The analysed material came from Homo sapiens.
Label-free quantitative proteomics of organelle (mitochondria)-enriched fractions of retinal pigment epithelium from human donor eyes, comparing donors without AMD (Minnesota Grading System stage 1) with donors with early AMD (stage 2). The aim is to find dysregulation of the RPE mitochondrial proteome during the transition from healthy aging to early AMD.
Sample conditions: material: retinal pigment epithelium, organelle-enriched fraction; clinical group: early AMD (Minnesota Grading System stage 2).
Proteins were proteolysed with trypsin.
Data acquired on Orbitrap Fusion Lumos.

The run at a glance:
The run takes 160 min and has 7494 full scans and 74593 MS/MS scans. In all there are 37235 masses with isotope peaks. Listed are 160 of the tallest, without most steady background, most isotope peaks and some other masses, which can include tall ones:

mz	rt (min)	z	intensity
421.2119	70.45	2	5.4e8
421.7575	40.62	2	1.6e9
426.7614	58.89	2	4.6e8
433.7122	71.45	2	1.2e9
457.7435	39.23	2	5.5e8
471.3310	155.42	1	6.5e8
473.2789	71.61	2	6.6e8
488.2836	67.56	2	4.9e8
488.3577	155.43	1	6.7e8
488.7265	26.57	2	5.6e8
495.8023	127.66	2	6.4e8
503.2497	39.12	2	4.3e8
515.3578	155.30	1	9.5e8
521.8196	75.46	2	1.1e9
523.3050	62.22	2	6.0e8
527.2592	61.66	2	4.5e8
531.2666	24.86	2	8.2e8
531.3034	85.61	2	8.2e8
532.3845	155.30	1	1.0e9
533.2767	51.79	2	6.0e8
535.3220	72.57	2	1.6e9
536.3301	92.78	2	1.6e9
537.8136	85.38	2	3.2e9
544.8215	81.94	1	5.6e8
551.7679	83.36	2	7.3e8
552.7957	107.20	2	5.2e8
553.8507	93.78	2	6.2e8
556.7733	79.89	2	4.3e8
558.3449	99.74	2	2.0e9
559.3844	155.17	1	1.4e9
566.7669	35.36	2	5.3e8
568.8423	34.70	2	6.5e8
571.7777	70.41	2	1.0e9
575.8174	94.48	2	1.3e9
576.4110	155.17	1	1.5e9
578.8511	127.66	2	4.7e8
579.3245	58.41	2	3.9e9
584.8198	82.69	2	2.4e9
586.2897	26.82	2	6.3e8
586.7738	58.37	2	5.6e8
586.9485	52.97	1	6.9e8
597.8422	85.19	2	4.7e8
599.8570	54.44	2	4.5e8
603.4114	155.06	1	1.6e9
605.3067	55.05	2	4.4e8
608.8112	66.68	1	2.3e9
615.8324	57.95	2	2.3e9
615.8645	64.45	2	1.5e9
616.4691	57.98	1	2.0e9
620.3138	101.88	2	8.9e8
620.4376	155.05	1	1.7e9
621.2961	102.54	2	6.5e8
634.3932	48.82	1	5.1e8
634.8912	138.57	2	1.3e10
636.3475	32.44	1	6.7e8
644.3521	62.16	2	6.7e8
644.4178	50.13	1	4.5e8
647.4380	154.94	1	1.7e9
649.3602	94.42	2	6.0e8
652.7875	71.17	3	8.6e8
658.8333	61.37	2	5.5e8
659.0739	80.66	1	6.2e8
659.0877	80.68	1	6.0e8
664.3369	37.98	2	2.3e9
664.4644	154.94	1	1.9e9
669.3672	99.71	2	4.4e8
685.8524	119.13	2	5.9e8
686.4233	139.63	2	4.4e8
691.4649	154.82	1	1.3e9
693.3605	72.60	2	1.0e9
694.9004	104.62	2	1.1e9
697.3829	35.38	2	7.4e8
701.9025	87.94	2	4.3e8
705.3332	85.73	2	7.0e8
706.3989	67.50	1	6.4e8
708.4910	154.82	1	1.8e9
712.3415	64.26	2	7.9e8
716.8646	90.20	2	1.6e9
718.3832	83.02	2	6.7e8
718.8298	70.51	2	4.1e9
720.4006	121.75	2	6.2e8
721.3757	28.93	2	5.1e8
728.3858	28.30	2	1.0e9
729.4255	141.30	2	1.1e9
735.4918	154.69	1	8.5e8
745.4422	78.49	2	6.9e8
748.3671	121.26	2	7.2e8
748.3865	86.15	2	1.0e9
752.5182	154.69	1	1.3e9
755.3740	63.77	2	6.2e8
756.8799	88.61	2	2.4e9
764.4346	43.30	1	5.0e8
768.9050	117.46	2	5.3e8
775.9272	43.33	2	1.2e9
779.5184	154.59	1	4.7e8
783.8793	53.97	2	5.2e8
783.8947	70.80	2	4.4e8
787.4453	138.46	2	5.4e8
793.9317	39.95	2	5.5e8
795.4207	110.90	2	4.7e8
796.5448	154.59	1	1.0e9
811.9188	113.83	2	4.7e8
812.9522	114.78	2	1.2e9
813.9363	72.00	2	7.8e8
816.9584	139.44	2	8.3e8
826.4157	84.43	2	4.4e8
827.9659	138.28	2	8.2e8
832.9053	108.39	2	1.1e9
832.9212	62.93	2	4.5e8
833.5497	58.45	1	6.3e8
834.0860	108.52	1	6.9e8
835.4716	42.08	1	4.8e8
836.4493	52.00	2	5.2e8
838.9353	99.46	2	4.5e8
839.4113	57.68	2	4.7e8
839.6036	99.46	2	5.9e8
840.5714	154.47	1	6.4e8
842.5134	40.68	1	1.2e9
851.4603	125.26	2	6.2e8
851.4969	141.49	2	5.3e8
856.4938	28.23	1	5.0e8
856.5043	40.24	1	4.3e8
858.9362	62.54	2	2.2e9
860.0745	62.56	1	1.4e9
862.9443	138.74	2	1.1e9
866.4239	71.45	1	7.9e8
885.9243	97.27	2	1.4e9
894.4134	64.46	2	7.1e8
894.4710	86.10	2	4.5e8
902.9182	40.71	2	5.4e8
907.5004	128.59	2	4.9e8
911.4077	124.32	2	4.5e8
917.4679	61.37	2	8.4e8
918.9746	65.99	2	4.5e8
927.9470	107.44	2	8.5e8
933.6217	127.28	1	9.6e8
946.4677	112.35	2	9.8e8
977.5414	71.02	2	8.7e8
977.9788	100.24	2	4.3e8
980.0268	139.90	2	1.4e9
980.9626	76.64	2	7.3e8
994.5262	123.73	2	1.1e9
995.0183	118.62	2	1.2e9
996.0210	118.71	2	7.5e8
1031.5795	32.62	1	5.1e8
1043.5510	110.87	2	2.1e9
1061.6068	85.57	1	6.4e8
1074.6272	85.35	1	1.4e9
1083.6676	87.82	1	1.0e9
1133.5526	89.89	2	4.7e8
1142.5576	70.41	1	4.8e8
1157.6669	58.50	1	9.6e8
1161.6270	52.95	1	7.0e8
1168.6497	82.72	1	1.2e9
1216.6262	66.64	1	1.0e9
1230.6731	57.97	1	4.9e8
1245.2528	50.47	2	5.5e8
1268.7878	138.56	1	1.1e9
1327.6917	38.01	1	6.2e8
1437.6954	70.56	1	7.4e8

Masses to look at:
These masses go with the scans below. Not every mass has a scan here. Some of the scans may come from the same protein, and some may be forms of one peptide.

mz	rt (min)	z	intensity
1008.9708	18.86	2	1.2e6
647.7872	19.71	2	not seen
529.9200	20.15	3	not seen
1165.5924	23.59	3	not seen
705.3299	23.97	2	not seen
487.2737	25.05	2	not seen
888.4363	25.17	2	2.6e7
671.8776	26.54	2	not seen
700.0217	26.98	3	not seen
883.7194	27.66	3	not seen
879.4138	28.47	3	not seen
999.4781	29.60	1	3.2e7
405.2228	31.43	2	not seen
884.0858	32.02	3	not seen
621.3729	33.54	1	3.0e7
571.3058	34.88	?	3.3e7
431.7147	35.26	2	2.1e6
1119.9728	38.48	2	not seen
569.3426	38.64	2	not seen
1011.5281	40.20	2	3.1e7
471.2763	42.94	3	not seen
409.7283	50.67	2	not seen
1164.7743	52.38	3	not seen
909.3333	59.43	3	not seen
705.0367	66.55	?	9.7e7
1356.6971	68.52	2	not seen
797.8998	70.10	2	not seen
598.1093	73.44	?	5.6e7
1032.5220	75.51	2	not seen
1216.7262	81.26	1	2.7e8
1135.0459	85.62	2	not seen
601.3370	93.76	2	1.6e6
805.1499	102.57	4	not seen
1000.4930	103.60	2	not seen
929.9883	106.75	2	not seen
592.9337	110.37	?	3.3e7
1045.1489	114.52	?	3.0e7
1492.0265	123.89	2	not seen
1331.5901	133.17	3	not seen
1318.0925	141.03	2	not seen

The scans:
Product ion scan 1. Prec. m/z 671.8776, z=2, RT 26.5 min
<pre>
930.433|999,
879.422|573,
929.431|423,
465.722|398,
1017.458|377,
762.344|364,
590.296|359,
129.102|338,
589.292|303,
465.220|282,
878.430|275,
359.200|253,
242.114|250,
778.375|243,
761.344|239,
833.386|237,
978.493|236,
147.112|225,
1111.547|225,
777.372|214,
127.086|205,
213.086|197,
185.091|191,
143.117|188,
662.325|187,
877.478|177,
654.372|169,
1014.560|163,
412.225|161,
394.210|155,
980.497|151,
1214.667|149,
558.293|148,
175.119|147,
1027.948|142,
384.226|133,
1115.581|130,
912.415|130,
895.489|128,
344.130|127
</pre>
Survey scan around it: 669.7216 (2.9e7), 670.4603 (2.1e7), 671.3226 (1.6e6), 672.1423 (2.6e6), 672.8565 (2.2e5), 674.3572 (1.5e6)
Proposed peptides:
1. KVTHGC(+57.02)IVSTIK | fairly high, 90%
From: Sarcolemmal membrane-associated protein (SLMAP, Q14BN4)
Ions assigned: 129.10 y1-H2O, 147.11 y1, 558.29 y10++, 877.48 y8, 895.49 b8, 1014.56 y9, 1115.58 y10, 1214.67 y11

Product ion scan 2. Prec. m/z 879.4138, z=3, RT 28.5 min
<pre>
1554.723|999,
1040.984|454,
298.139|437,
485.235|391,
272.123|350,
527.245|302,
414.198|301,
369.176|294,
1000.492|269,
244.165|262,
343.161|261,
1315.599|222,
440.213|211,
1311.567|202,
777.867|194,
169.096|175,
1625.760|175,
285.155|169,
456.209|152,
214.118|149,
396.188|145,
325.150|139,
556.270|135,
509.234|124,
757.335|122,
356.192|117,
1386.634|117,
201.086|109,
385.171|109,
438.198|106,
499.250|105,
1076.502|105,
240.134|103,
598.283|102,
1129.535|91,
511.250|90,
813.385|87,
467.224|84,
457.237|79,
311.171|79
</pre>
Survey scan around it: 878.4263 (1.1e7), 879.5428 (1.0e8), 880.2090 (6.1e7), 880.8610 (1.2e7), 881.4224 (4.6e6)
Proposed peptides:
1. AAEAAAAPAESAAPAAGEEPSKEEGEPK | fairly high, 90%
From: Brain acid soluble protein 1 (BASP1, P80723)
Ions assigned: 169.10 int. AP, 201.09 int. AE, 214.12 int. AAA, 240.13 int. AAP, 244.17 y2, 272.12 b3, 285.16 int. AAAA, 298.14 int. PAE, 311.17 int. AAAP, 325.15 b4-H2O, 343.16 b4, 369.18 int. APAE, 385.17 int. PAES, 396.19 b5-H2O, 414.20 b5, 456.21 int. PAESA, 457.24 a6, 467.22 b6-H2O, 485.24 b6, 527.25 int. PAESAA, 556.27 b7, 777.87 y15++, 813.39 y16++, 1000.49 y9, 1040.98 y21++, 1076.50 y22++, 1129.54 y10, 1315.60 y12, 1386.63 y13, 1554.72 y15, 1625.76 y16

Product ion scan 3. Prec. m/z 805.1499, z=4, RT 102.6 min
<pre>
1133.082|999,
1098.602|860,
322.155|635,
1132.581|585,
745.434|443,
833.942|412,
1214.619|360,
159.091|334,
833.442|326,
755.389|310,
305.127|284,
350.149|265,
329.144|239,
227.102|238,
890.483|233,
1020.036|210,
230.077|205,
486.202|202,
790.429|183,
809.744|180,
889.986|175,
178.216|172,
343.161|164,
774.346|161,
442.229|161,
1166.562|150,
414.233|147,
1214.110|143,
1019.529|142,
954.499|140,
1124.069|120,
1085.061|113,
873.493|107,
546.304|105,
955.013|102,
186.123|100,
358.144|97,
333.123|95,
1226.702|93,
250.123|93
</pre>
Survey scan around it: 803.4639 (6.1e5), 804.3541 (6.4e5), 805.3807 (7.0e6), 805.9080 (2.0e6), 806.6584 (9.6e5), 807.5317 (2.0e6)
Proposed peptides:
1. WYLDNVYPEMQISGSHAKPQQPIFVNR | fairly high, 90%
From: Polypeptide N-acetylgalactosaminyltransferase 11 (GALNT11, Q8NCW6)
Ions assigned: 159.09 imm. W, 227.10 int. PE, 230.08 int. DN, 322.16 a2, 329.14 int. DNV, 343.16 int. LDN, 350.15 b2, 358.14 int. PEM, 442.23 int. LDNV, 486.20 int. PEMQ, 745.43 y6, 755.39 y20+++, 774.35 b6-NH3, 809.74 y21+++, 833.44 y15++, 833.94 y15++ iso1, 873.49 y7, 889.99 y16++, 890.48 y16++ iso1, 1019.53 y18++, 1020.04 y18++ iso1, 1098.60 y9, 1124.07 y20-NH3++, 1132.58 y20++, 1133.08 y20++ iso1, 1214.11 y21++, 1214.62 y21++ iso1, 1226.70 y10

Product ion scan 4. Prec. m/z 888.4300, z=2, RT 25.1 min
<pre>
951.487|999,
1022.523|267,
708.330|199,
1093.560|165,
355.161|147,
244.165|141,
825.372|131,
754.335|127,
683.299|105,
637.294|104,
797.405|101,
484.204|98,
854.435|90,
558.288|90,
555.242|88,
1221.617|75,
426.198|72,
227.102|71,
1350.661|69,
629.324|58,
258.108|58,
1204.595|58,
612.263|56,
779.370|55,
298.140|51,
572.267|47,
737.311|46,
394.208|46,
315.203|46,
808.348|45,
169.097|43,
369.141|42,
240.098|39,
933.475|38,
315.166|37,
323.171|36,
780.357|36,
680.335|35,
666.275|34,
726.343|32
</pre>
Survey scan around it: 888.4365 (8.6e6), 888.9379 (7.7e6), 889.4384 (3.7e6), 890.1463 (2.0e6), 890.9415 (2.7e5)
Proposed peptides:
1. APEQEQAAPGPAAGGEAPK | high, 99%
From: Brain acid soluble protein 1 (BASP1, P80723)
Ions assigned: 169.10 b2, 227.10 int. PE, 240.10 int. EQ-H2O, 244.17 y2, 258.11 int. EQ, 298.14 b3, 315.20 y3, 323.17 int. APGP, 355.16 int. PEQ, 394.21 int. PGPAA, 426.20 b4, 484.20 int. PEQE, 555.24 b5, 558.29 y6, 612.26 int. PEQEQ, 629.32 y7, 666.28 b6-NH3, 683.30 b6, 726.34 a7, 737.31 b7-NH3, 754.34 b7, 808.35 b8-NH3, 825.37 b8, 854.44 y10, 933.48 y11-H2O, 951.49 y11, 1022.52 y12, 1093.56 y13, 1204.60 y14-NH3, 1221.62 y14, 1350.66 y15

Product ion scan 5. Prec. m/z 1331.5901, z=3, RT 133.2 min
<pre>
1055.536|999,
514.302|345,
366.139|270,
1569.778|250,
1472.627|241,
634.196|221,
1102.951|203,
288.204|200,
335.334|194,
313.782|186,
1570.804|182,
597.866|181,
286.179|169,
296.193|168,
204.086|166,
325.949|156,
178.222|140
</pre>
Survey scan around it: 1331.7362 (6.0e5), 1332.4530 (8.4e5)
Proposed peptides:
1. GDSEDGSPSGTNAETPSGDDFSLSLADTNLPSEVEPELR | low, 60%
From: Protein Njmu-R1 (C17orf75, Q9HAS0), if the peptide is right
Ions assigned: 288.20 y2, 514.30 y4, 1055.54 y9, 1569.78 y14

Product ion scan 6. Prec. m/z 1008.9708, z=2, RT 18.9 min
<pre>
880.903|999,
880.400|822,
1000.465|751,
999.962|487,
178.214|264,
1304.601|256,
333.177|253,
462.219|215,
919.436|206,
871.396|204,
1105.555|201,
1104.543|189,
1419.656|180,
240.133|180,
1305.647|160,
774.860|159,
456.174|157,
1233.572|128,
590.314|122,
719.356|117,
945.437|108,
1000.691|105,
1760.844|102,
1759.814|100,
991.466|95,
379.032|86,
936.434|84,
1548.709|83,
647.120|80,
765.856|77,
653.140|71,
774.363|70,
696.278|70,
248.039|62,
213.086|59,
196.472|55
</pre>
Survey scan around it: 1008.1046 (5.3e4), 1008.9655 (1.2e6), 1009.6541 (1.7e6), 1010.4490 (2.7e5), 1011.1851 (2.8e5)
Proposed peptides:
1. EKPDQDAEGKAEEKEGEK | high, 99%
From: Brain acid soluble protein 1 (BASP1, P80723)
Ions assigned: 213.09 int. PD, 240.13 b2-H2O, 333.18 y3, 456.17 int. PDQD, 462.22 y4, 590.31 y5, 696.28 b6-NH3, 719.36 y6, 765.86 y14-NH3++, 774.36 y14++, 871.40 b16++, 880.40 y16++, 880.90 y16++ iso1, 919.44 y8, 999.96 parent-H2O++, 1000.47 parent-NH3++, 1104.54 y10, 1105.56 y10 iso1, 1419.66 y13

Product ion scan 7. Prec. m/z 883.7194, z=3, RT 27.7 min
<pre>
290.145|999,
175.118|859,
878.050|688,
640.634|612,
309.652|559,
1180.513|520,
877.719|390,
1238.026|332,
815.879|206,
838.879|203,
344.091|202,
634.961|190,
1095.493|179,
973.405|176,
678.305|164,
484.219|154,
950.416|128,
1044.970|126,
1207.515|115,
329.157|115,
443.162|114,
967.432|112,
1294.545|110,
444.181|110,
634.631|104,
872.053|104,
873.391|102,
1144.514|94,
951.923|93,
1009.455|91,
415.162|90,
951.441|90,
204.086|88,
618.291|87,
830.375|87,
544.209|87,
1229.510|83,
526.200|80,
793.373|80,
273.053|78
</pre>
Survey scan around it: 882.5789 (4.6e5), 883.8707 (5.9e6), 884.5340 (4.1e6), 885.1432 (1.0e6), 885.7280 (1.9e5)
Proposed peptides:
1. C(+39.99)EAVTADSRPHSPQYPHDGRDDR | medium, 75%
From: 5,6-dihydroxyindole-2-carboxylic acid oxidase (TYRP1, P17643), if the peptide is right
Ions assigned: 175.12 y1, 273.05 b2, 290.15 y2, 309.65 y5++, 329.16 int. DGR, 344.09 b3, 415.16 a4, 443.16 b4, 444.18 int. DGRD, 484.22 y8++, 526.20 b5-H2O, 544.21 b5, 618.29 y5, 678.31 y11++, 830.38 y14-NH3++, 838.88 y14++, 877.72 parent-H2O+++, 878.05 parent-NH3+++, 950.42 y8-NH3, 951.44 y16-H2O++, 951.92 y16-NH3++, 967.43 y8, 973.41 b9, 1009.46 y17-NH3++, 1044.97 y18-NH3++, 1095.49 y19-NH3++, 1180.51 b21++, 1207.52 b11, 1229.51 b22-NH3++, 1238.03 b22++, 1294.55 b12

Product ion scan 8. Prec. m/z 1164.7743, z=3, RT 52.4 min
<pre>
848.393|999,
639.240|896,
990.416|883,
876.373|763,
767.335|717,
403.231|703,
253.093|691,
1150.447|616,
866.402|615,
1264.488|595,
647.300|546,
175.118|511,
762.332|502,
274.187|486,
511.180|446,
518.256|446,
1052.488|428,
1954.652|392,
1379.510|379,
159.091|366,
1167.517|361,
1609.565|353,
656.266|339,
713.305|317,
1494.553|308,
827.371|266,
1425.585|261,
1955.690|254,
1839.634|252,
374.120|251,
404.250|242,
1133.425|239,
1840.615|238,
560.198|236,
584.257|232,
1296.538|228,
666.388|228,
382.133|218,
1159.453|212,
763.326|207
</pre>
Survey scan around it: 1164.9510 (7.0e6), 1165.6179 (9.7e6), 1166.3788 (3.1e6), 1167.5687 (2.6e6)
Proposed peptides:
1. HDEEQKVWDEEIDDDDDDNC(+57.02)NNDEDEVR | high, 99%
From: Ermin (ERMN, Q8TAM6)
Ions assigned: 159.09 imm. W, 175.12 y1, 253.09 b2, 274.19 y2, 374.12 int. DEE, 382.13 b3, 403.23 y3, 511.18 b4, 518.26 y4, 560.20 int. WDEE, 584.26 b9++, 639.24 b5, 647.30 y5, 713.31 b11++, 762.33 y6, 767.34 b6, 827.37 b13++, 848.39 b7-H2O, 866.40 b7, 876.37 y7, 990.42 y8, 1052.49 b8, 1133.43 y9-NH3, 1150.45 y9, 1167.52 b9, 1264.49 y10, 1296.54 b10, 1379.51 y11, 1425.59 b11, 1494.55 y12, 1609.57 y13, 1839.63 y15, 1954.65 y16

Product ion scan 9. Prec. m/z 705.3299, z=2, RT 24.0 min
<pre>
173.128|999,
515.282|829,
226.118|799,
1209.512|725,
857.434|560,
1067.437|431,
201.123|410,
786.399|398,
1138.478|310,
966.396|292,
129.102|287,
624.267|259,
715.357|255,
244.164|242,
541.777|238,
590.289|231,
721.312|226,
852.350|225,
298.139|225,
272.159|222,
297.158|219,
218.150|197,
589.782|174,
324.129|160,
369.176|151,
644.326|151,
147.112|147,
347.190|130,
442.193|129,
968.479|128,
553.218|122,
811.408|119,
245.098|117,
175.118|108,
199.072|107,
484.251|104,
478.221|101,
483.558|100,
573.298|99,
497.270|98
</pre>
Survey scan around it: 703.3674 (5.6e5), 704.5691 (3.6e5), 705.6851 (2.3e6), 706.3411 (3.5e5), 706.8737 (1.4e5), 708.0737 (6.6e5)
Proposed peptides:
1. (-18.01)-ESEPQAAAEPAEAK | medium, 70%
From: Brain acid soluble protein 1 (BASP1, P80723), if the peptide is right
Ions assigned: 129.10 y1-H2O, 147.11 y1, 199.07 b2, 201.12 y2-NH3, 218.15 y2, 297.16 int. PQA, 298.14 int. AEP, 347.19 y3, 369.18 int. AAEP, 442.19 int. SEPQ, 484.25 y10-H2O++, 497.27 y5-H2O, 515.28 y5, 541.78 y11++, 553.22 b5, 624.27 b6, 644.33 y6, 715.36 y7, 786.40 y8, 857.43 y9, 968.48 y10-NH3

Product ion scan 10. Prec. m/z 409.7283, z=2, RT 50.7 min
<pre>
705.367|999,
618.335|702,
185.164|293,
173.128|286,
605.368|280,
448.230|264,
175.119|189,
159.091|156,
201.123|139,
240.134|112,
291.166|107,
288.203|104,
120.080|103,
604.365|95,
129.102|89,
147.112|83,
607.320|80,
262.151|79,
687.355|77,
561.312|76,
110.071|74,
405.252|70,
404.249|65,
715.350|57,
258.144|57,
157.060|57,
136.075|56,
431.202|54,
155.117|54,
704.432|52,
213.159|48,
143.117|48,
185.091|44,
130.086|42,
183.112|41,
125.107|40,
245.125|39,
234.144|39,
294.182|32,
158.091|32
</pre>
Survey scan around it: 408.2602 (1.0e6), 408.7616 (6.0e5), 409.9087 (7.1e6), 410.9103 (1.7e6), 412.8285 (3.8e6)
Proposed peptides:
1. LSGLWSR | high, 99%
From: Torsin-1A-interacting protein 2 (TOR1AIP2, Q8NFQ8)
Ions assigned: 158.09 y1-NH3, 159.09 imm. W, 173.13 a2, 175.12 y1, 183.11 b2-H2O, 201.12 b2, 240.13 b3-H2O, 245.13 y2-NH3, 258.14 b3, 262.15 y2, 431.20 y3-NH3, 448.23 y3, 561.31 y4, 618.34 y5, 687.36 y6-H2O, 705.37 y6

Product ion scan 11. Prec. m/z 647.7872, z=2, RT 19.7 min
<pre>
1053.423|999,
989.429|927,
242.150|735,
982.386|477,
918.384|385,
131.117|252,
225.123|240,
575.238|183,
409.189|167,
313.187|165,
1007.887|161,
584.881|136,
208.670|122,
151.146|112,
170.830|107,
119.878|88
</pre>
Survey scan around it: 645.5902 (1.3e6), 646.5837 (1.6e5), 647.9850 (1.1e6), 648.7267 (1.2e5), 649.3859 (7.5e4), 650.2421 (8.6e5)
Proposed peptides:
1. IQASQQDDSM(+15.99)R | fairly high, 90%
From: Lipolysis-stimulated lipoprotein receptor (LSR, Q86X29)
Ions assigned: 225.12 b2-NH3, 242.15 b2, 313.19 b3, 409.19 y3, 575.24 y5-CH4SO, 918.38 y8-CH4SO, 982.39 y8, 989.43 y9-CH4SO, 1053.42 y9

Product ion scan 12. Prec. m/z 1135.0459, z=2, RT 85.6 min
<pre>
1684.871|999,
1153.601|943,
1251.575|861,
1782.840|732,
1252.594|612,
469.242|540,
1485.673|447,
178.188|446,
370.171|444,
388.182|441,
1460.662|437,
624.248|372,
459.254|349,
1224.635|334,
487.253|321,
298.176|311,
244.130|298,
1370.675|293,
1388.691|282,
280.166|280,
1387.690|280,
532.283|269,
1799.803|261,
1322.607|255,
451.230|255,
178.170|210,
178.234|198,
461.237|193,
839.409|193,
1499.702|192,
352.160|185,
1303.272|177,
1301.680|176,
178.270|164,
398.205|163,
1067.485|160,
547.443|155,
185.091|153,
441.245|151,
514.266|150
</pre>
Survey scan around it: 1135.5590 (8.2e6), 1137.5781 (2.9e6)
Proposed peptides:
1. AATSGVPSIYAPSTYAHLS(+79.97)PAK | fairly high, 90%
From: Lipolysis-stimulated lipoprotein receptor (LSR, Q86X29)
Ions assigned: 185.09 int. PS, 244.13 b3, 298.18 y3-NH3, 370.17 b5-H2O, 388.18 b5, 459.25 a6, 461.24 int. PSIY, 469.24 b6-H2O, 487.25 b6, 1067.49 y9, 1153.60 y11-H3PO4, 1224.64 y12-H3PO4, 1251.58 y11, 1322.61 y12, 1387.69 y13-H3PO4, 1388.69 y13-H3PO4 iso1, 1485.67 y13, 1684.87 y16-H3PO4, 1782.84 y16

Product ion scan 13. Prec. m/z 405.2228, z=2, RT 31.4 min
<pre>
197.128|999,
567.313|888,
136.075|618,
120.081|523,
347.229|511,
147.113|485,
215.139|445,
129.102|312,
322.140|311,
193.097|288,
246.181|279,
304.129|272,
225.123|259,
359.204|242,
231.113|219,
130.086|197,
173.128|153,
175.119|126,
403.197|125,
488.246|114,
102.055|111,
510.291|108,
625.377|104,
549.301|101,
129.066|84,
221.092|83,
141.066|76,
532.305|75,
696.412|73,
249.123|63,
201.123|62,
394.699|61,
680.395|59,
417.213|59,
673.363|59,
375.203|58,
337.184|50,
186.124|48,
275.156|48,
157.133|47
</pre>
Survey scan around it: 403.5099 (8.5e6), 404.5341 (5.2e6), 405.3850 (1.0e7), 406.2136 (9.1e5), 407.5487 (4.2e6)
Proposed peptides:
1. ELGYTVK | high, 99%
From: Alpha-2-macroglobulin receptor-associated protein (LRPAP1, P30533)
Ions assigned: 102.06 a1, 129.10 y1-H2O, 130.09 y1-NH3, 136.08 imm. Y, 147.11 y1, 173.13 int. TV-CO, 193.10 int. GY-CO, 201.12 int. TV, 215.14 a2, 221.09 int. GY, 225.12 b2-H2O, 246.18 y2, 275.16 y5-H2O++, 304.13 int. GYT-H2O, 322.14 int. GYT, 347.23 y3, 510.29 y4, 549.30 y5-H2O, 567.31 y5, 680.40 y6

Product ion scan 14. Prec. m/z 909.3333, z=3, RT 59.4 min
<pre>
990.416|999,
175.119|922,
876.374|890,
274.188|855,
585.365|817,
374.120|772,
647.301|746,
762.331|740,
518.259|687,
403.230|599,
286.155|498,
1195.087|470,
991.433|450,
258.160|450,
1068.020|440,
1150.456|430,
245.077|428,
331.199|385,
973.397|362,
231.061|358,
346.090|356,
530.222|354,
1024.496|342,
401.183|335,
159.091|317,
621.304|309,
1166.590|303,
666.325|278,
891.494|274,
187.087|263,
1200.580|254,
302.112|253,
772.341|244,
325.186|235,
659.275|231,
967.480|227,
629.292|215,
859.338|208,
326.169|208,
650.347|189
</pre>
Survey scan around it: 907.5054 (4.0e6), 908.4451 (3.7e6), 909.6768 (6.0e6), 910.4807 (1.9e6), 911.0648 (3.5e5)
Against scan 8, the neutral mass is about 766.32 Da lighter. The peaks in common include that scan's y2, y3, y4, y5, y6, y7, y8 and y9. Moved by the same mass: scan 8's b9 to 401.18 (b3 here), b10 to 530.22 (b4 here), b11 to 659.28 (b5 here).
Proposed peptides:
1. VWDEEIDDDDDDNC(+57.02)NNDEDEVR | high, 99%
From: Ermin (ERMN, Q8TAM6)
Ions assigned: 159.09 imm. W, 175.12 y1, 231.06 int. DD, 245.08 int. DE, 258.16 a2, 274.19 y2, 286.16 b2, 302.11 int. WD, 346.09 int. DDD, 374.12 int. DEE, 401.18 b3, 403.23 y3, 518.26 y4, 530.22 b4, 629.29 y5-H2O, 647.30 y5, 659.28 b5, 762.33 y6, 772.34 b6, 859.34 y7-NH3, 876.37 y7, 973.40 y8-NH3, 990.42 y8, 1150.46 y9

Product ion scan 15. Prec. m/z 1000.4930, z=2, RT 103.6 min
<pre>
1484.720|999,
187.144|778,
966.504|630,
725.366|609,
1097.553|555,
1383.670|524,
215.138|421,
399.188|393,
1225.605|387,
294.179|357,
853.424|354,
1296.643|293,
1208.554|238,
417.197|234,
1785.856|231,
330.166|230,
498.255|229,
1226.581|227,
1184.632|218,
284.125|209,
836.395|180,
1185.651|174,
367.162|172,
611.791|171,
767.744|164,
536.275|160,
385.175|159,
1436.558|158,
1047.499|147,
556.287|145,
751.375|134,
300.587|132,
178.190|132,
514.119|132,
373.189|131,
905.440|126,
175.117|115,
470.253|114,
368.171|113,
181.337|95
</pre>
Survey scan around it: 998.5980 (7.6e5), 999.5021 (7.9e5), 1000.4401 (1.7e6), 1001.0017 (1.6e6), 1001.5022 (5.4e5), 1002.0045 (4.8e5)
Proposed peptides:
1. TIDSVTSAQMLQGC(+57.02)TIFK | high, 99%
From: Insulin-like growth factor 1 receptor (IGF1R, P08069)
Ions assigned: 187.14 a2, 215.14 b2, 294.18 y2, 330.17 b3, 373.19 int. QML, 399.19 b4-H2O, 417.20 b4, 498.26 b5-H2O, 725.37 y6, 836.40 y7-NH3, 853.42 y7, 966.50 y8, 1097.55 y9, 1225.61 y10, 1296.64 y11, 1383.67 y12, 1484.72 y13, 1785.86 y16

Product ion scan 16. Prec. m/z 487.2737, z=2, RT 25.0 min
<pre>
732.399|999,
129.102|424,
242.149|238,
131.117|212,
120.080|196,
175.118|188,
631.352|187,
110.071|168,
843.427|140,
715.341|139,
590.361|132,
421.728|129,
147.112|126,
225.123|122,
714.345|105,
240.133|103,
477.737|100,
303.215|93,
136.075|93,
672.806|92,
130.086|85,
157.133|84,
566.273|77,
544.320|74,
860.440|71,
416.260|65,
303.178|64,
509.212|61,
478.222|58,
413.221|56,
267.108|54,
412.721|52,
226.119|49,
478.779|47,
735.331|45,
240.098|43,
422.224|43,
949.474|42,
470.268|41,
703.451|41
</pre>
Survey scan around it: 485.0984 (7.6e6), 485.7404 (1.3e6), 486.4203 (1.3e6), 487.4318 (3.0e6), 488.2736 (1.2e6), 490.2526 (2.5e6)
Proposed peptides:
1. LQTSQLQR | high, 99%
From: Trafficking protein particle complex subunit 13 (TRAPPC13, A5PLN9)
Ions assigned: 175.12 y1, 225.12 b2-NH3, 242.15 b2, 303.18 y2, 416.26 y3, 421.73 y7-H2O++, 544.32 y4, 631.35 y5, 732.40 y6, 843.43 y7-NH3

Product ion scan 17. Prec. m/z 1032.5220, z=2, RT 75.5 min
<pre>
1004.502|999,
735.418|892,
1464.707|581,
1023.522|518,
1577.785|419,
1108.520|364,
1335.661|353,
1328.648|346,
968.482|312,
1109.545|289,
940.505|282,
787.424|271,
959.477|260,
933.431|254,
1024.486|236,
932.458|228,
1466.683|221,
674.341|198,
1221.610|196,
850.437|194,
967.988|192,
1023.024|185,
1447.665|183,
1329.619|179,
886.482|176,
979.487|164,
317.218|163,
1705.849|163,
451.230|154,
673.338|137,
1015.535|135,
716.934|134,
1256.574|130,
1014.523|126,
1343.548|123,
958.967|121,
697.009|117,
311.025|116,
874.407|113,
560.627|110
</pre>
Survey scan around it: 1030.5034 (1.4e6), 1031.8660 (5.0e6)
Proposed peptides: none found

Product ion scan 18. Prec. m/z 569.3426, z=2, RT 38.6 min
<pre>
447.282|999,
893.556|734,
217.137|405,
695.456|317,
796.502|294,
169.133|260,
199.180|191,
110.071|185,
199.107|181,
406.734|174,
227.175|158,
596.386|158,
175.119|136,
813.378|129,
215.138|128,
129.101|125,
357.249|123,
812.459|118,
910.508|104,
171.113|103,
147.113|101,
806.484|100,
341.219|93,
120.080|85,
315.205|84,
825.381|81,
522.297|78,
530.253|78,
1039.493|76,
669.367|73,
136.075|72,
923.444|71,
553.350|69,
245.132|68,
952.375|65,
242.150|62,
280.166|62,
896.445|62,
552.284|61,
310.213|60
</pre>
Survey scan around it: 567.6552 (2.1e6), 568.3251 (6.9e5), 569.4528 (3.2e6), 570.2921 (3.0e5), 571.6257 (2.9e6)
Proposed peptides:
1. IMPTVVRPPK | high, 99%
From: Polyamine-transporting ATPase 13A3 (ATP13A3, Q9H7F0)
Ions assigned: 129.10 y1-H2O, 147.11 y1, 171.11 int. PT-CO, 199.11 int. PT, 217.14 a2, 245.13 b2, 341.22 y3, 447.28 y8++, 596.39 y5, 695.46 y6, 796.50 y7, 893.56 y8

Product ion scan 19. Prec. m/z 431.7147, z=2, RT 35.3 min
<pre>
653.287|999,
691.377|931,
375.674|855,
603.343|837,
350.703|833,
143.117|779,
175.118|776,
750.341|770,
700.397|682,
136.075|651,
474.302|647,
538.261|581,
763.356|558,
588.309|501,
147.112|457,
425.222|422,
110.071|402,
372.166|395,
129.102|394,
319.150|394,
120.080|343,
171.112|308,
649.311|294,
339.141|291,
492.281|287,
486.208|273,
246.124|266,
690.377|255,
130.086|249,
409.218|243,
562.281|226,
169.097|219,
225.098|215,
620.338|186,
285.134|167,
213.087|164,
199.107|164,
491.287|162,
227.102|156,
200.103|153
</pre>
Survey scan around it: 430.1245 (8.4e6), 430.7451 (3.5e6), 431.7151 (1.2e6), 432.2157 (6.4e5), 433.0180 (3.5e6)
Proposed peptides:
1. VNSHFMK | high, 99%
From: Acyl carrier protein, mitochondrial (NDUFAB1, O14561)
Ions assigned: 110.07 imm. H, 120.08 imm. F, 129.10 y1-H2O, 130.09 y1-NH3, 147.11 y1, 425.22 y3, 562.28 y4, 649.31 y5, 763.36 y6

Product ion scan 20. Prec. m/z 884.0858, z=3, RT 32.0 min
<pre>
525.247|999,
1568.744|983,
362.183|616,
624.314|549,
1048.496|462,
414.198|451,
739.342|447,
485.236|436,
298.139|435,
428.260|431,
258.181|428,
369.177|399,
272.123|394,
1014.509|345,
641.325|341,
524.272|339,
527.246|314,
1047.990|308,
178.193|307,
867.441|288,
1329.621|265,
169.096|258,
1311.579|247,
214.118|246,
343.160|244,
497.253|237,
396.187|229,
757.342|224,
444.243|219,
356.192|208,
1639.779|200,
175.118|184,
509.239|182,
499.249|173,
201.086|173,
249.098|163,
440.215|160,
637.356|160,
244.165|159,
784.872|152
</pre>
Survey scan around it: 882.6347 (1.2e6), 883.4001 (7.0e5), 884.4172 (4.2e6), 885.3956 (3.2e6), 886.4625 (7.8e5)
Proposed peptides:
1. AAEAAAAPAESAAPAAGEEPSKEEGE(+14.02)PK | very low, 30%
From: Brain acid soluble protein 1 (BASP1, P80723), if the peptide is right
Ions assigned: 214.12 int. AAA, 244.17 y2, 272.12 b3, 298.14 int. PAE, 343.16 b4, 369.18 int. APAE, 396.19 b5-H2O, 414.20 b5, 444.24 y4, 485.24 b6, 499.25 y9-NH3++, 527.25 int. PAESAA, 784.87 y15++, 1014.51 y9, 1047.99 y21++, 1048.50 y21++ iso1, 1329.62 y12, 1568.74 y15, 1639.78 y16

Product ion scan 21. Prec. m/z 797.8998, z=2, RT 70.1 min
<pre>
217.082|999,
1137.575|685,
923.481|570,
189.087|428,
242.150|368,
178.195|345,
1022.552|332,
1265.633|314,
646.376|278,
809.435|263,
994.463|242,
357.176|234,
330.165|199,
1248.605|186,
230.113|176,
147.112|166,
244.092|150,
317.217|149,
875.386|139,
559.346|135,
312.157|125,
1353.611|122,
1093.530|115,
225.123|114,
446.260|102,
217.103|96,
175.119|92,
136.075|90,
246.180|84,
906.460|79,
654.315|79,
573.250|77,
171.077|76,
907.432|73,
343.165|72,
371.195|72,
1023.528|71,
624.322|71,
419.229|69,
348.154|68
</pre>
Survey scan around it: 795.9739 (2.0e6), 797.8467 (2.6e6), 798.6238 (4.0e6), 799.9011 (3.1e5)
Proposed peptides:
1. SEIQDVNYSLEAVK | high, 99%
From: E3 ubiquitin-protein ligase TRIM4 (TRIM4, Q9C037)
Ions assigned: 136.08 imm. Y, 147.11 y1, 189.09 a2, 217.08 b2, 242.15 int. IQ, 244.09 int. QD, 246.18 y2, 312.16 b3-H2O, 317.22 y3, 330.17 b3, 357.18 int. IQD, 446.26 y4, 559.35 y5, 573.25 b5, 646.38 y6, 809.44 y7, 906.46 y8-NH3, 923.48 y8, 1022.55 y9, 1137.58 y10, 1248.61 y11-NH3, 1265.63 y11

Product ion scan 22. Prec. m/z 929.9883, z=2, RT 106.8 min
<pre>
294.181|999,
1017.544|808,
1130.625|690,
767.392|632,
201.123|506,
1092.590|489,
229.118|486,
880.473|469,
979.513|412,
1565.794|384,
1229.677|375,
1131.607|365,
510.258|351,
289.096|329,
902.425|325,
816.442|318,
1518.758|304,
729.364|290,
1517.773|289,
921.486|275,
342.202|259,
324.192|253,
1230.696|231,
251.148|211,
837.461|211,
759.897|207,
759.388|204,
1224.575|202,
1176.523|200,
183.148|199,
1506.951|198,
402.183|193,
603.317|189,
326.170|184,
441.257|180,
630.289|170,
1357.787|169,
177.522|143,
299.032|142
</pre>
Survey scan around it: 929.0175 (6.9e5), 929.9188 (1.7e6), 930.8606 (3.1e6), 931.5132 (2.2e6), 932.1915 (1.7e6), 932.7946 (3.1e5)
Proposed peptides:
1. EVIC(+57.02)QVLHLGTVTDFK | high, 99%
From: OX-2 membrane glycoprotein (CD200, P41217)
Ions assigned: 201.12 a2, 229.12 b2, 251.15 int. LH, 289.10 int. C(+57.02)Q, 294.18 y2, 324.19 b3-H2O, 342.20 b3, 402.18 int. IC(+57.02)Q, 510.26 y4, 630.29 b5, 729.36 b6, 759.39 y13++, 759.90 y13++ iso1, 767.39 y7, 880.47 y8, 921.49 parent-NH3++, 979.51 b8, 1017.54 y9, 1092.59 b9, 1130.63 y10, 1131.61 b10-H2O, 1229.68 y11, 1517.77 y13, 1565.79 b14

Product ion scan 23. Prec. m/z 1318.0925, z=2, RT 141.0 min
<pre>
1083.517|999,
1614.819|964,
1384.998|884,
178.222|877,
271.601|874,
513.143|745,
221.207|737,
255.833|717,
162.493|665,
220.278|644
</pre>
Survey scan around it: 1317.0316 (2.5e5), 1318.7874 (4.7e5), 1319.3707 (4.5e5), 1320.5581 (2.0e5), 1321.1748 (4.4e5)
Proposed peptides:
1. DMQEM(+15.99)LQEPSFSLPYWNFATGK | very low, 35%
2. DM(+15.99)QEMLQEPSFSLPYWNFATGK | very low, 25%
The fragments leave the site open.
From: 5,6-dihydroxyindole-2-carboxylic acid oxidase (TYRP1, P17643), if the peptide is right
Ions assigned under the best match: 1083.52 y9, 1614.82 y14

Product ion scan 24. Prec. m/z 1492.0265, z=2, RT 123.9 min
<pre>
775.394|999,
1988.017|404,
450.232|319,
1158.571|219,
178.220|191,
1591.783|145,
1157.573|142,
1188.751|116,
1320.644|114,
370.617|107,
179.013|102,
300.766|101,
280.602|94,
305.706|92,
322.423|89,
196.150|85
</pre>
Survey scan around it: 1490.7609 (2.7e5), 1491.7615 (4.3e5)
Proposed peptides: unknown

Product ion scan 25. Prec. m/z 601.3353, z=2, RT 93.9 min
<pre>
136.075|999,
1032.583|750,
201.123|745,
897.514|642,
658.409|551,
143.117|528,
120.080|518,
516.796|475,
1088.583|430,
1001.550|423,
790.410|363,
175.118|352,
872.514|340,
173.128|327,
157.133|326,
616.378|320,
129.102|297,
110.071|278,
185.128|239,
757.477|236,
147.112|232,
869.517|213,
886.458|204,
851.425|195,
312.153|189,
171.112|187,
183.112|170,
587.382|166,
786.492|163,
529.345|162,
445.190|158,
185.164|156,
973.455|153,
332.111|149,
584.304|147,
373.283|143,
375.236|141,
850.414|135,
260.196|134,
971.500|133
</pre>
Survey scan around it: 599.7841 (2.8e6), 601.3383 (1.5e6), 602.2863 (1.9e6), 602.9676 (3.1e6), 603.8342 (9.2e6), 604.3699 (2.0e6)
Proposed peptides:
1. LSEDVADVLLK | high, 99%
From: Protocadherin-18 (PCDH18, Q9HCL0)
Ions assigned: 129.10 y1-H2O, 147.11 y1, 173.13 a2, 183.11 b2-H2O, 201.12 b2, 260.20 y2, 312.15 b3-H2O, 332.11 int. SED, 373.28 y3, 445.19 b4, 587.38 y5, 658.41 y6, 757.48 y7, 872.51 y8, 1001.55 y9, 1088.58 y10

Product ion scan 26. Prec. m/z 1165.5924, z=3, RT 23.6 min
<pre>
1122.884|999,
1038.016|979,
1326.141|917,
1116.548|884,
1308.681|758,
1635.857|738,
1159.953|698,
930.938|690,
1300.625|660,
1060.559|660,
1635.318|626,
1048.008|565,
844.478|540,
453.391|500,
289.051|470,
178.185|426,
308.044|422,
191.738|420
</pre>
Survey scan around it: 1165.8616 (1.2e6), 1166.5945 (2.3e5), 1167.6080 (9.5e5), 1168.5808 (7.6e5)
Proposed peptides:
1. KPPPAPQQPPPPPAPHPQQHPQQHPQN(+0.98)QAHGK | very low, 20%
2. KPPPAPQQPPPPPAPHPQQ(+0.98)HPQQHPQNQAHGK | very low, 10%
3. KPPPAPQQPPPPPAPHPQQHPQQ(+0.98)HPQNQAHGK | very low, 10%
4. KPPPAPQQPPPPPAPHPQQHPQ(+0.98)QHPQNQAHGK | very low, 5%
The fragments leave the site open.
From: Cytoskeleton-associated protein 4 (CKAP4, Q07065), if the peptide is right
Ions assigned under the best match: 844.48 b8, 930.94 y16++, 1048.01 y18++, 1326.14 y24++, 1635.32 y30++

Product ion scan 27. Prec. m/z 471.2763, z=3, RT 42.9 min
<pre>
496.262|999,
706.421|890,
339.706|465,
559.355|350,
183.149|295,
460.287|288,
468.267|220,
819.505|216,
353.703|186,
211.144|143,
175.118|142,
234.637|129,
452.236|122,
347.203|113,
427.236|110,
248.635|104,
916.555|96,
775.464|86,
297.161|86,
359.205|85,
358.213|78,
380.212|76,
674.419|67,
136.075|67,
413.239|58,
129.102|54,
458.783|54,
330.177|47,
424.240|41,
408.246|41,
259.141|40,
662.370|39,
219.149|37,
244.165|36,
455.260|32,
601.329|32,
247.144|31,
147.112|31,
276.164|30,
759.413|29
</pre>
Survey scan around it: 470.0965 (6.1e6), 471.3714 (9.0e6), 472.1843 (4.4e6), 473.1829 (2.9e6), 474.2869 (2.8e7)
Proposed peptides:
1. RTTHPLFVIATR | high, 99%
From: 5,6-dihydroxyindole-2-carboxylic acid oxidase (TYRP1, P17643)
Ions assigned: 175.12 y1, 183.15 int. PL-CO, 211.14 int. PL, 219.15 int. FV-CO, 247.14 int. FV, 248.64 b4++, 259.14 y2-NH3, 276.16 y2, 297.16 b5++, 330.18 y3-NH3, 347.20 y3, 353.70 b6++, 358.21 int. PLF, 359.21 b3, 427.24 b7++, 458.78 y8++, 460.29 y4, 468.27 a4, 496.26 b4, 559.36 y5, 706.42 y6, 819.51 y7, 916.56 y8

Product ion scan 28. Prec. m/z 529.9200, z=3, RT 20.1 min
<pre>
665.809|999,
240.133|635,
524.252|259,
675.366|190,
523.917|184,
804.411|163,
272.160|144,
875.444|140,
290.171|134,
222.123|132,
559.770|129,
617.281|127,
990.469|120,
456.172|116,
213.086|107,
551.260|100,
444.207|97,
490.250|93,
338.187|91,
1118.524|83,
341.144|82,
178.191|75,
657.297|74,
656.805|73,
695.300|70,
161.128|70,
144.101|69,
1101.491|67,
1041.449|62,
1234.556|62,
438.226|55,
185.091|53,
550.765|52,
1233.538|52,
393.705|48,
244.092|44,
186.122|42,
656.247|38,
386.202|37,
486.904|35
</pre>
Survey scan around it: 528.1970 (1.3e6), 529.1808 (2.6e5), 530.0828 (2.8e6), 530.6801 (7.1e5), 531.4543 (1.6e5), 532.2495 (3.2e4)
Relative to scan 6, this peptide measures about 429.19 Da lighter. Moved by the same mass, divided by the ion's charge: scan 6's y6 to 290.17 (y2 here), y8 to 490.25 (y4 here), y10 to 675.37 (y6 here), y13 to 990.47 (y9 here), y14++ to 559.77 (y10++ here).
Proposed peptides:
1. EKPDQDAEGKAEE(+14.02)K | low, 60%
2. EKPDQDAEGKAEEK(+14.02) | very low, 25%
The fragments leave the site open.
From: Brain acid soluble protein 1 (BASP1, P80723)
Ions assigned under the best match: 185.09 int. PD-CO, 186.12 int. GK, 213.09 int. PD, 240.13 b2-H2O, 244.09 int. DQ, 272.16 y2-H2O, 290.17 y2, 338.19 y6++, 341.14 int. PDQ, 386.20 int. AEGK, 393.71 y7-H2O++, 438.23 y8++, 444.21 y12+++, 456.17 int. PDQD, 486.90 y13+++, 490.25 y4, 523.92 parent-H2O+++, 524.25 parent-H2O+++ iso1, 550.77 y10-H2O++, 551.26 y10-NH3++, 559.77 y10++, 617.28 y11++, 656.25 int. PDQDAE, 656.81 y12-H2O++, 657.30 y12-NH3++, 665.81 y12++, 675.37 y6, 695.30 b6-H2O, 804.41 y7, 875.44 y8, 990.47 y9, 1118.52 y10

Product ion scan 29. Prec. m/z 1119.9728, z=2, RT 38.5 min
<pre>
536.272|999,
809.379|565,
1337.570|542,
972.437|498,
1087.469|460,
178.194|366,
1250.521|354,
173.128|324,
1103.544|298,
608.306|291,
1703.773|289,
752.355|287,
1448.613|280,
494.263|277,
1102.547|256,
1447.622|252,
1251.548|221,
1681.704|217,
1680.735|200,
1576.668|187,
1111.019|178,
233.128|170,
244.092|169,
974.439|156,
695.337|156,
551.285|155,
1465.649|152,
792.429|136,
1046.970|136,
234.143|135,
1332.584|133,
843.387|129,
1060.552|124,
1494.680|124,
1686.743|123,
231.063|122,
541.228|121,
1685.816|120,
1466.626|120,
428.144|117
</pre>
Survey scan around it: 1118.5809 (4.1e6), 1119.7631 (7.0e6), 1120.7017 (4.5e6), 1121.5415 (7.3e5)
Proposed peptides:
1. SIDDQSQQSYDYGGSGGPYSK | high, 99%
From: Protein YIPF5 (YIPF5, Q969M3)
Ions assigned: 173.13 a2, 231.06 int. DD, 234.14 y2, 244.09 int. DQ, 494.26 y4, 541.23 b5-H2O, 551.29 y5, 608.31 y6, 695.34 y7, 752.36 y8, 809.38 y9, 972.44 y10, 1087.47 y11, 1250.52 y12, 1337.57 y13, 1447.62 y14-H2O, 1448.61 y14-NH3, 1465.65 y14, 1576.67 y15-NH3, 1680.74 y16

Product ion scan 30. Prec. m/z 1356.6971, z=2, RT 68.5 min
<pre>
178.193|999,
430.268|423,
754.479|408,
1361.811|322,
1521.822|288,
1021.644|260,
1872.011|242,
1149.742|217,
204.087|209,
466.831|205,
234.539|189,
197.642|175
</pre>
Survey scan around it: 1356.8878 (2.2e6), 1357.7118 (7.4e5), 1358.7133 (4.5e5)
Proposed peptides:
1. SNPSEVVEFTTC(+57.02)PDKPGIPVKPSVK | fairly high, 90%
From: Fibronectin type-III domain-containing protein 3A (FNDC3A, Q9Y2H6)
Ions assigned: 430.27 y4, 754.48 y7, 1021.64 y10, 1149.74 y11, 1361.81 y13, 1521.82 y14

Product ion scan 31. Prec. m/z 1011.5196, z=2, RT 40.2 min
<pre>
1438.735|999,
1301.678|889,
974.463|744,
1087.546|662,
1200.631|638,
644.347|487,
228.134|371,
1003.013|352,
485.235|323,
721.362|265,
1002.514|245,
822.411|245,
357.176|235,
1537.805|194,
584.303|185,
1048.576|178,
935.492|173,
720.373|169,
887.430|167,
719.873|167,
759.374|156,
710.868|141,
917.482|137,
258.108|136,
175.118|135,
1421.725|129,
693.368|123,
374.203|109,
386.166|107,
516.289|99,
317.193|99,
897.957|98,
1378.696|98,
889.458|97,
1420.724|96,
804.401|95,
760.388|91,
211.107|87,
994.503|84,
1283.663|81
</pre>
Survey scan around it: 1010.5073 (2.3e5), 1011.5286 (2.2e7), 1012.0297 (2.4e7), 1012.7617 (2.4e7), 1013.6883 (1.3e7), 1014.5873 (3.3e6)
Proposed peptides:
1. VQEQVHTLLSQDQAQAAR | high, 99%
From: Cytoskeleton-associated protein 4 (CKAP4, Q07065)
Ions assigned: 175.12 y1, 211.11 b2-NH3, 228.13 b2, 258.11 int. QE, 317.19 y3, 357.18 b3, 386.17 int. QEQ, 485.24 b4, 516.29 y5, 584.30 b5, 644.35 y6, 693.37 a6, 710.87 y13-H2O++, 719.87 y13++, 720.37 y13++ iso1, 721.36 b6, 759.37 y7, 804.40 b7-H2O, 822.41 b7, 887.43 y8, 897.96 y16++, 917.48 b8-H2O, 935.49 b8, 974.46 y9, 1002.51 parent-H2O++, 1003.01 parent-NH3++, 1048.58 b9, 1087.55 y10, 1200.63 y11, 1283.66 y12-H2O, 1301.68 y12, 1378.70 b12, 1420.72 y13-H2O, 1421.73 y13-H2O iso1, 1438.74 y13, 1537.81 y14

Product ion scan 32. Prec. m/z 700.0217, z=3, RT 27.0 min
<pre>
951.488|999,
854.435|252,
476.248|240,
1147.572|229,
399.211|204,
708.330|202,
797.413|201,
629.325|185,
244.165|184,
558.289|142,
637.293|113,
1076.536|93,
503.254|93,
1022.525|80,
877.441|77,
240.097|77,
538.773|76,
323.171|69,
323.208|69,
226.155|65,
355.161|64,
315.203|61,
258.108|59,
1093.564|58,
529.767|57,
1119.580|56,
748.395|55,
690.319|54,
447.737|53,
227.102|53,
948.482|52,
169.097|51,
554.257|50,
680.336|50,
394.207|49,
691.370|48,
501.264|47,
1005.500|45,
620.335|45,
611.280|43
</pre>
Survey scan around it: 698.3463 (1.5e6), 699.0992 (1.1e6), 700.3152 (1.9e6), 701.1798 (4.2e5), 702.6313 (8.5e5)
Compared with scan 4, the neutral mass is about 322.20 Da heavier. Recurring here: that scan's y2, y3, y6, y7, y10, y11, y12 and y13. Moved by the same mass: that scan's b3 to 620.34 (b6 here), b4 to 748.40 (b7 here), b5 to 877.44 (b8 here), b6 to 1005.50 (b9 here), b7 to 1076.54 (b10 here).
Proposed peptides:
1. PPKAPEQEQAAPGPAAGGEAPK | high, 99%
From: Brain acid soluble protein 1 (BASP1, P80723)
Ions assigned: 169.10 int. AP, 226.16 y2-H2O, 227.10 int. PE, 240.10 int. EQ-H2O, 244.17 y2, 258.11 int. EQ, 315.20 y3, 323.17 int. APGP, 323.21 b3, 355.16 int. PEQ, 394.21 int. PGPAA, 399.21 y9++, 476.25 y11++, 501.26 y5, 503.25 b9++, 529.77 b10-H2O++, 538.77 b10++, 558.29 y6, 620.34 b6, 629.33 y7, 748.40 b7, 797.41 y9, 854.44 y10, 877.44 b8, 951.49 y11, 1005.50 b9, 1022.53 y12, 1076.54 b10, 1093.56 y13, 1119.58 a11, 1147.57 b11

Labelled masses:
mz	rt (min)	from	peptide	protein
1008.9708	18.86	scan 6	EKPDQDAEGKAEEKEGEK	BASP1
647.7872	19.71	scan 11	IQASQQDDSM(+15.99)R	LSR
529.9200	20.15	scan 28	EKPDQDAEGKAEE(+14.02)K (site uncertain)	BASP1
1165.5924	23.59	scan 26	KPPPAPQQPPPPPAPHPQQHPQQHPQN(+0.98)QAHGK (only a guess)	CKAP4, if the peptide is right
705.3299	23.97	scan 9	(-18.01)-ESEPQAAAEPAEAK (uncertain)	BASP1, if the peptide is right
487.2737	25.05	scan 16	LQTSQLQR	TRAPPC13
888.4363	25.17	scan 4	APEQEQAAPGPAAGGEAPK	BASP1
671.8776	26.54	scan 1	KVTHGC(+57.02)IVSTIK	SLMAP
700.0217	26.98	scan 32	PPKAPEQEQAAPGPAAGGEAPK	BASP1
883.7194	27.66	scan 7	C(+39.99)EAVTADSRPHSPQYPHDGRDDR (uncertain)	TYRP1, if the peptide is right
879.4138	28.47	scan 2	AAEAAAAPAESAAPAAGEEPSKEEGEPK	BASP1
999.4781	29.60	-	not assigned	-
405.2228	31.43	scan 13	ELGYTVK	LRPAP1
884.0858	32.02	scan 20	AAEAAAAPAESAAPAAGEEPSKEEGE(+14.02)PK (only a guess)	BASP1, if the peptide is right
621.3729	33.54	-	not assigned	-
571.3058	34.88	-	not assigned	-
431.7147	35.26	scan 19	VNSHFMK	NDUFAB1
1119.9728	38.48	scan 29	SIDDQSQQSYDYGGSGGPYSK	YIPF5
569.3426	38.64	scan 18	IMPTVVRPPK	ATP13A3
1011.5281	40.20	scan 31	VQEQVHTLLSQDQAQAAR	CKAP4
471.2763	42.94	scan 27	RTTHPLFVIATR	TYRP1
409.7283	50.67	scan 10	LSGLWSR	TOR1AIP2
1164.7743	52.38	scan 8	HDEEQKVWDEEIDDDDDDNC(+57.02)NNDEDEVR	ERMN
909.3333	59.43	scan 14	VWDEEIDDDDDDNC(+57.02)NNDEDEVR	ERMN
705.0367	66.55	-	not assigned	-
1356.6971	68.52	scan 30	SNPSEVVEFTTC(+57.02)PDKPGIPVKPSVK	FNDC3A
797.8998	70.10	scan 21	SEIQDVNYSLEAVK	TRIM4
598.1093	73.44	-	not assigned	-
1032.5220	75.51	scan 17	not assigned	-
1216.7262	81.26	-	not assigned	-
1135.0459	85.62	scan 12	AATSGVPSIYAPSTYAHLS(+79.97)PAK	LSR
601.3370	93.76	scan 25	LSEDVADVLLK	PCDH18
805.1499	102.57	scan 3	WYLDNVYPEMQISGSHAKPQQPIFVNR	GALNT11
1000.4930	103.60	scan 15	TIDSVTSAQMLQGC(+57.02)TIFK	IGF1R
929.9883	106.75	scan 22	EVIC(+57.02)QVLHLGTVTDFK	CD200
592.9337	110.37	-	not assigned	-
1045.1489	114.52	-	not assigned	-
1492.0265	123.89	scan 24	not assigned	-
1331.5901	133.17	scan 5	GDSEDGSPSGTNAETPSGDDFSLSLADTNLPSEVEPELR (uncertain)	C17orf75, if the peptide is right
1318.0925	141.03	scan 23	DMQEM(+15.99)LQEPSFSLPYWNFATGK (only a guess)	TYRP1, if the peptide is right

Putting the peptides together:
- Scans 2, 4, 6, 28 and 32: 5 peptides of Brain acid soluble protein 1 (BASP1, P80723). These scans cover residues 56-73 and 100-149 of its 227 residues. Scans 9 and 20 may belong here too.
- Scans 8 and 14: 2 peptides of Ermin (ERMN, Q8TAM6). These scans cover residues 175-202 of its 284 residues.
- Scans 11 and 12: 2 peptides of Lipolysis-stimulated lipoprotein receptor (LSR, Q86X29). These scans cover residues 314-335 and 393-403 of its 649 residues.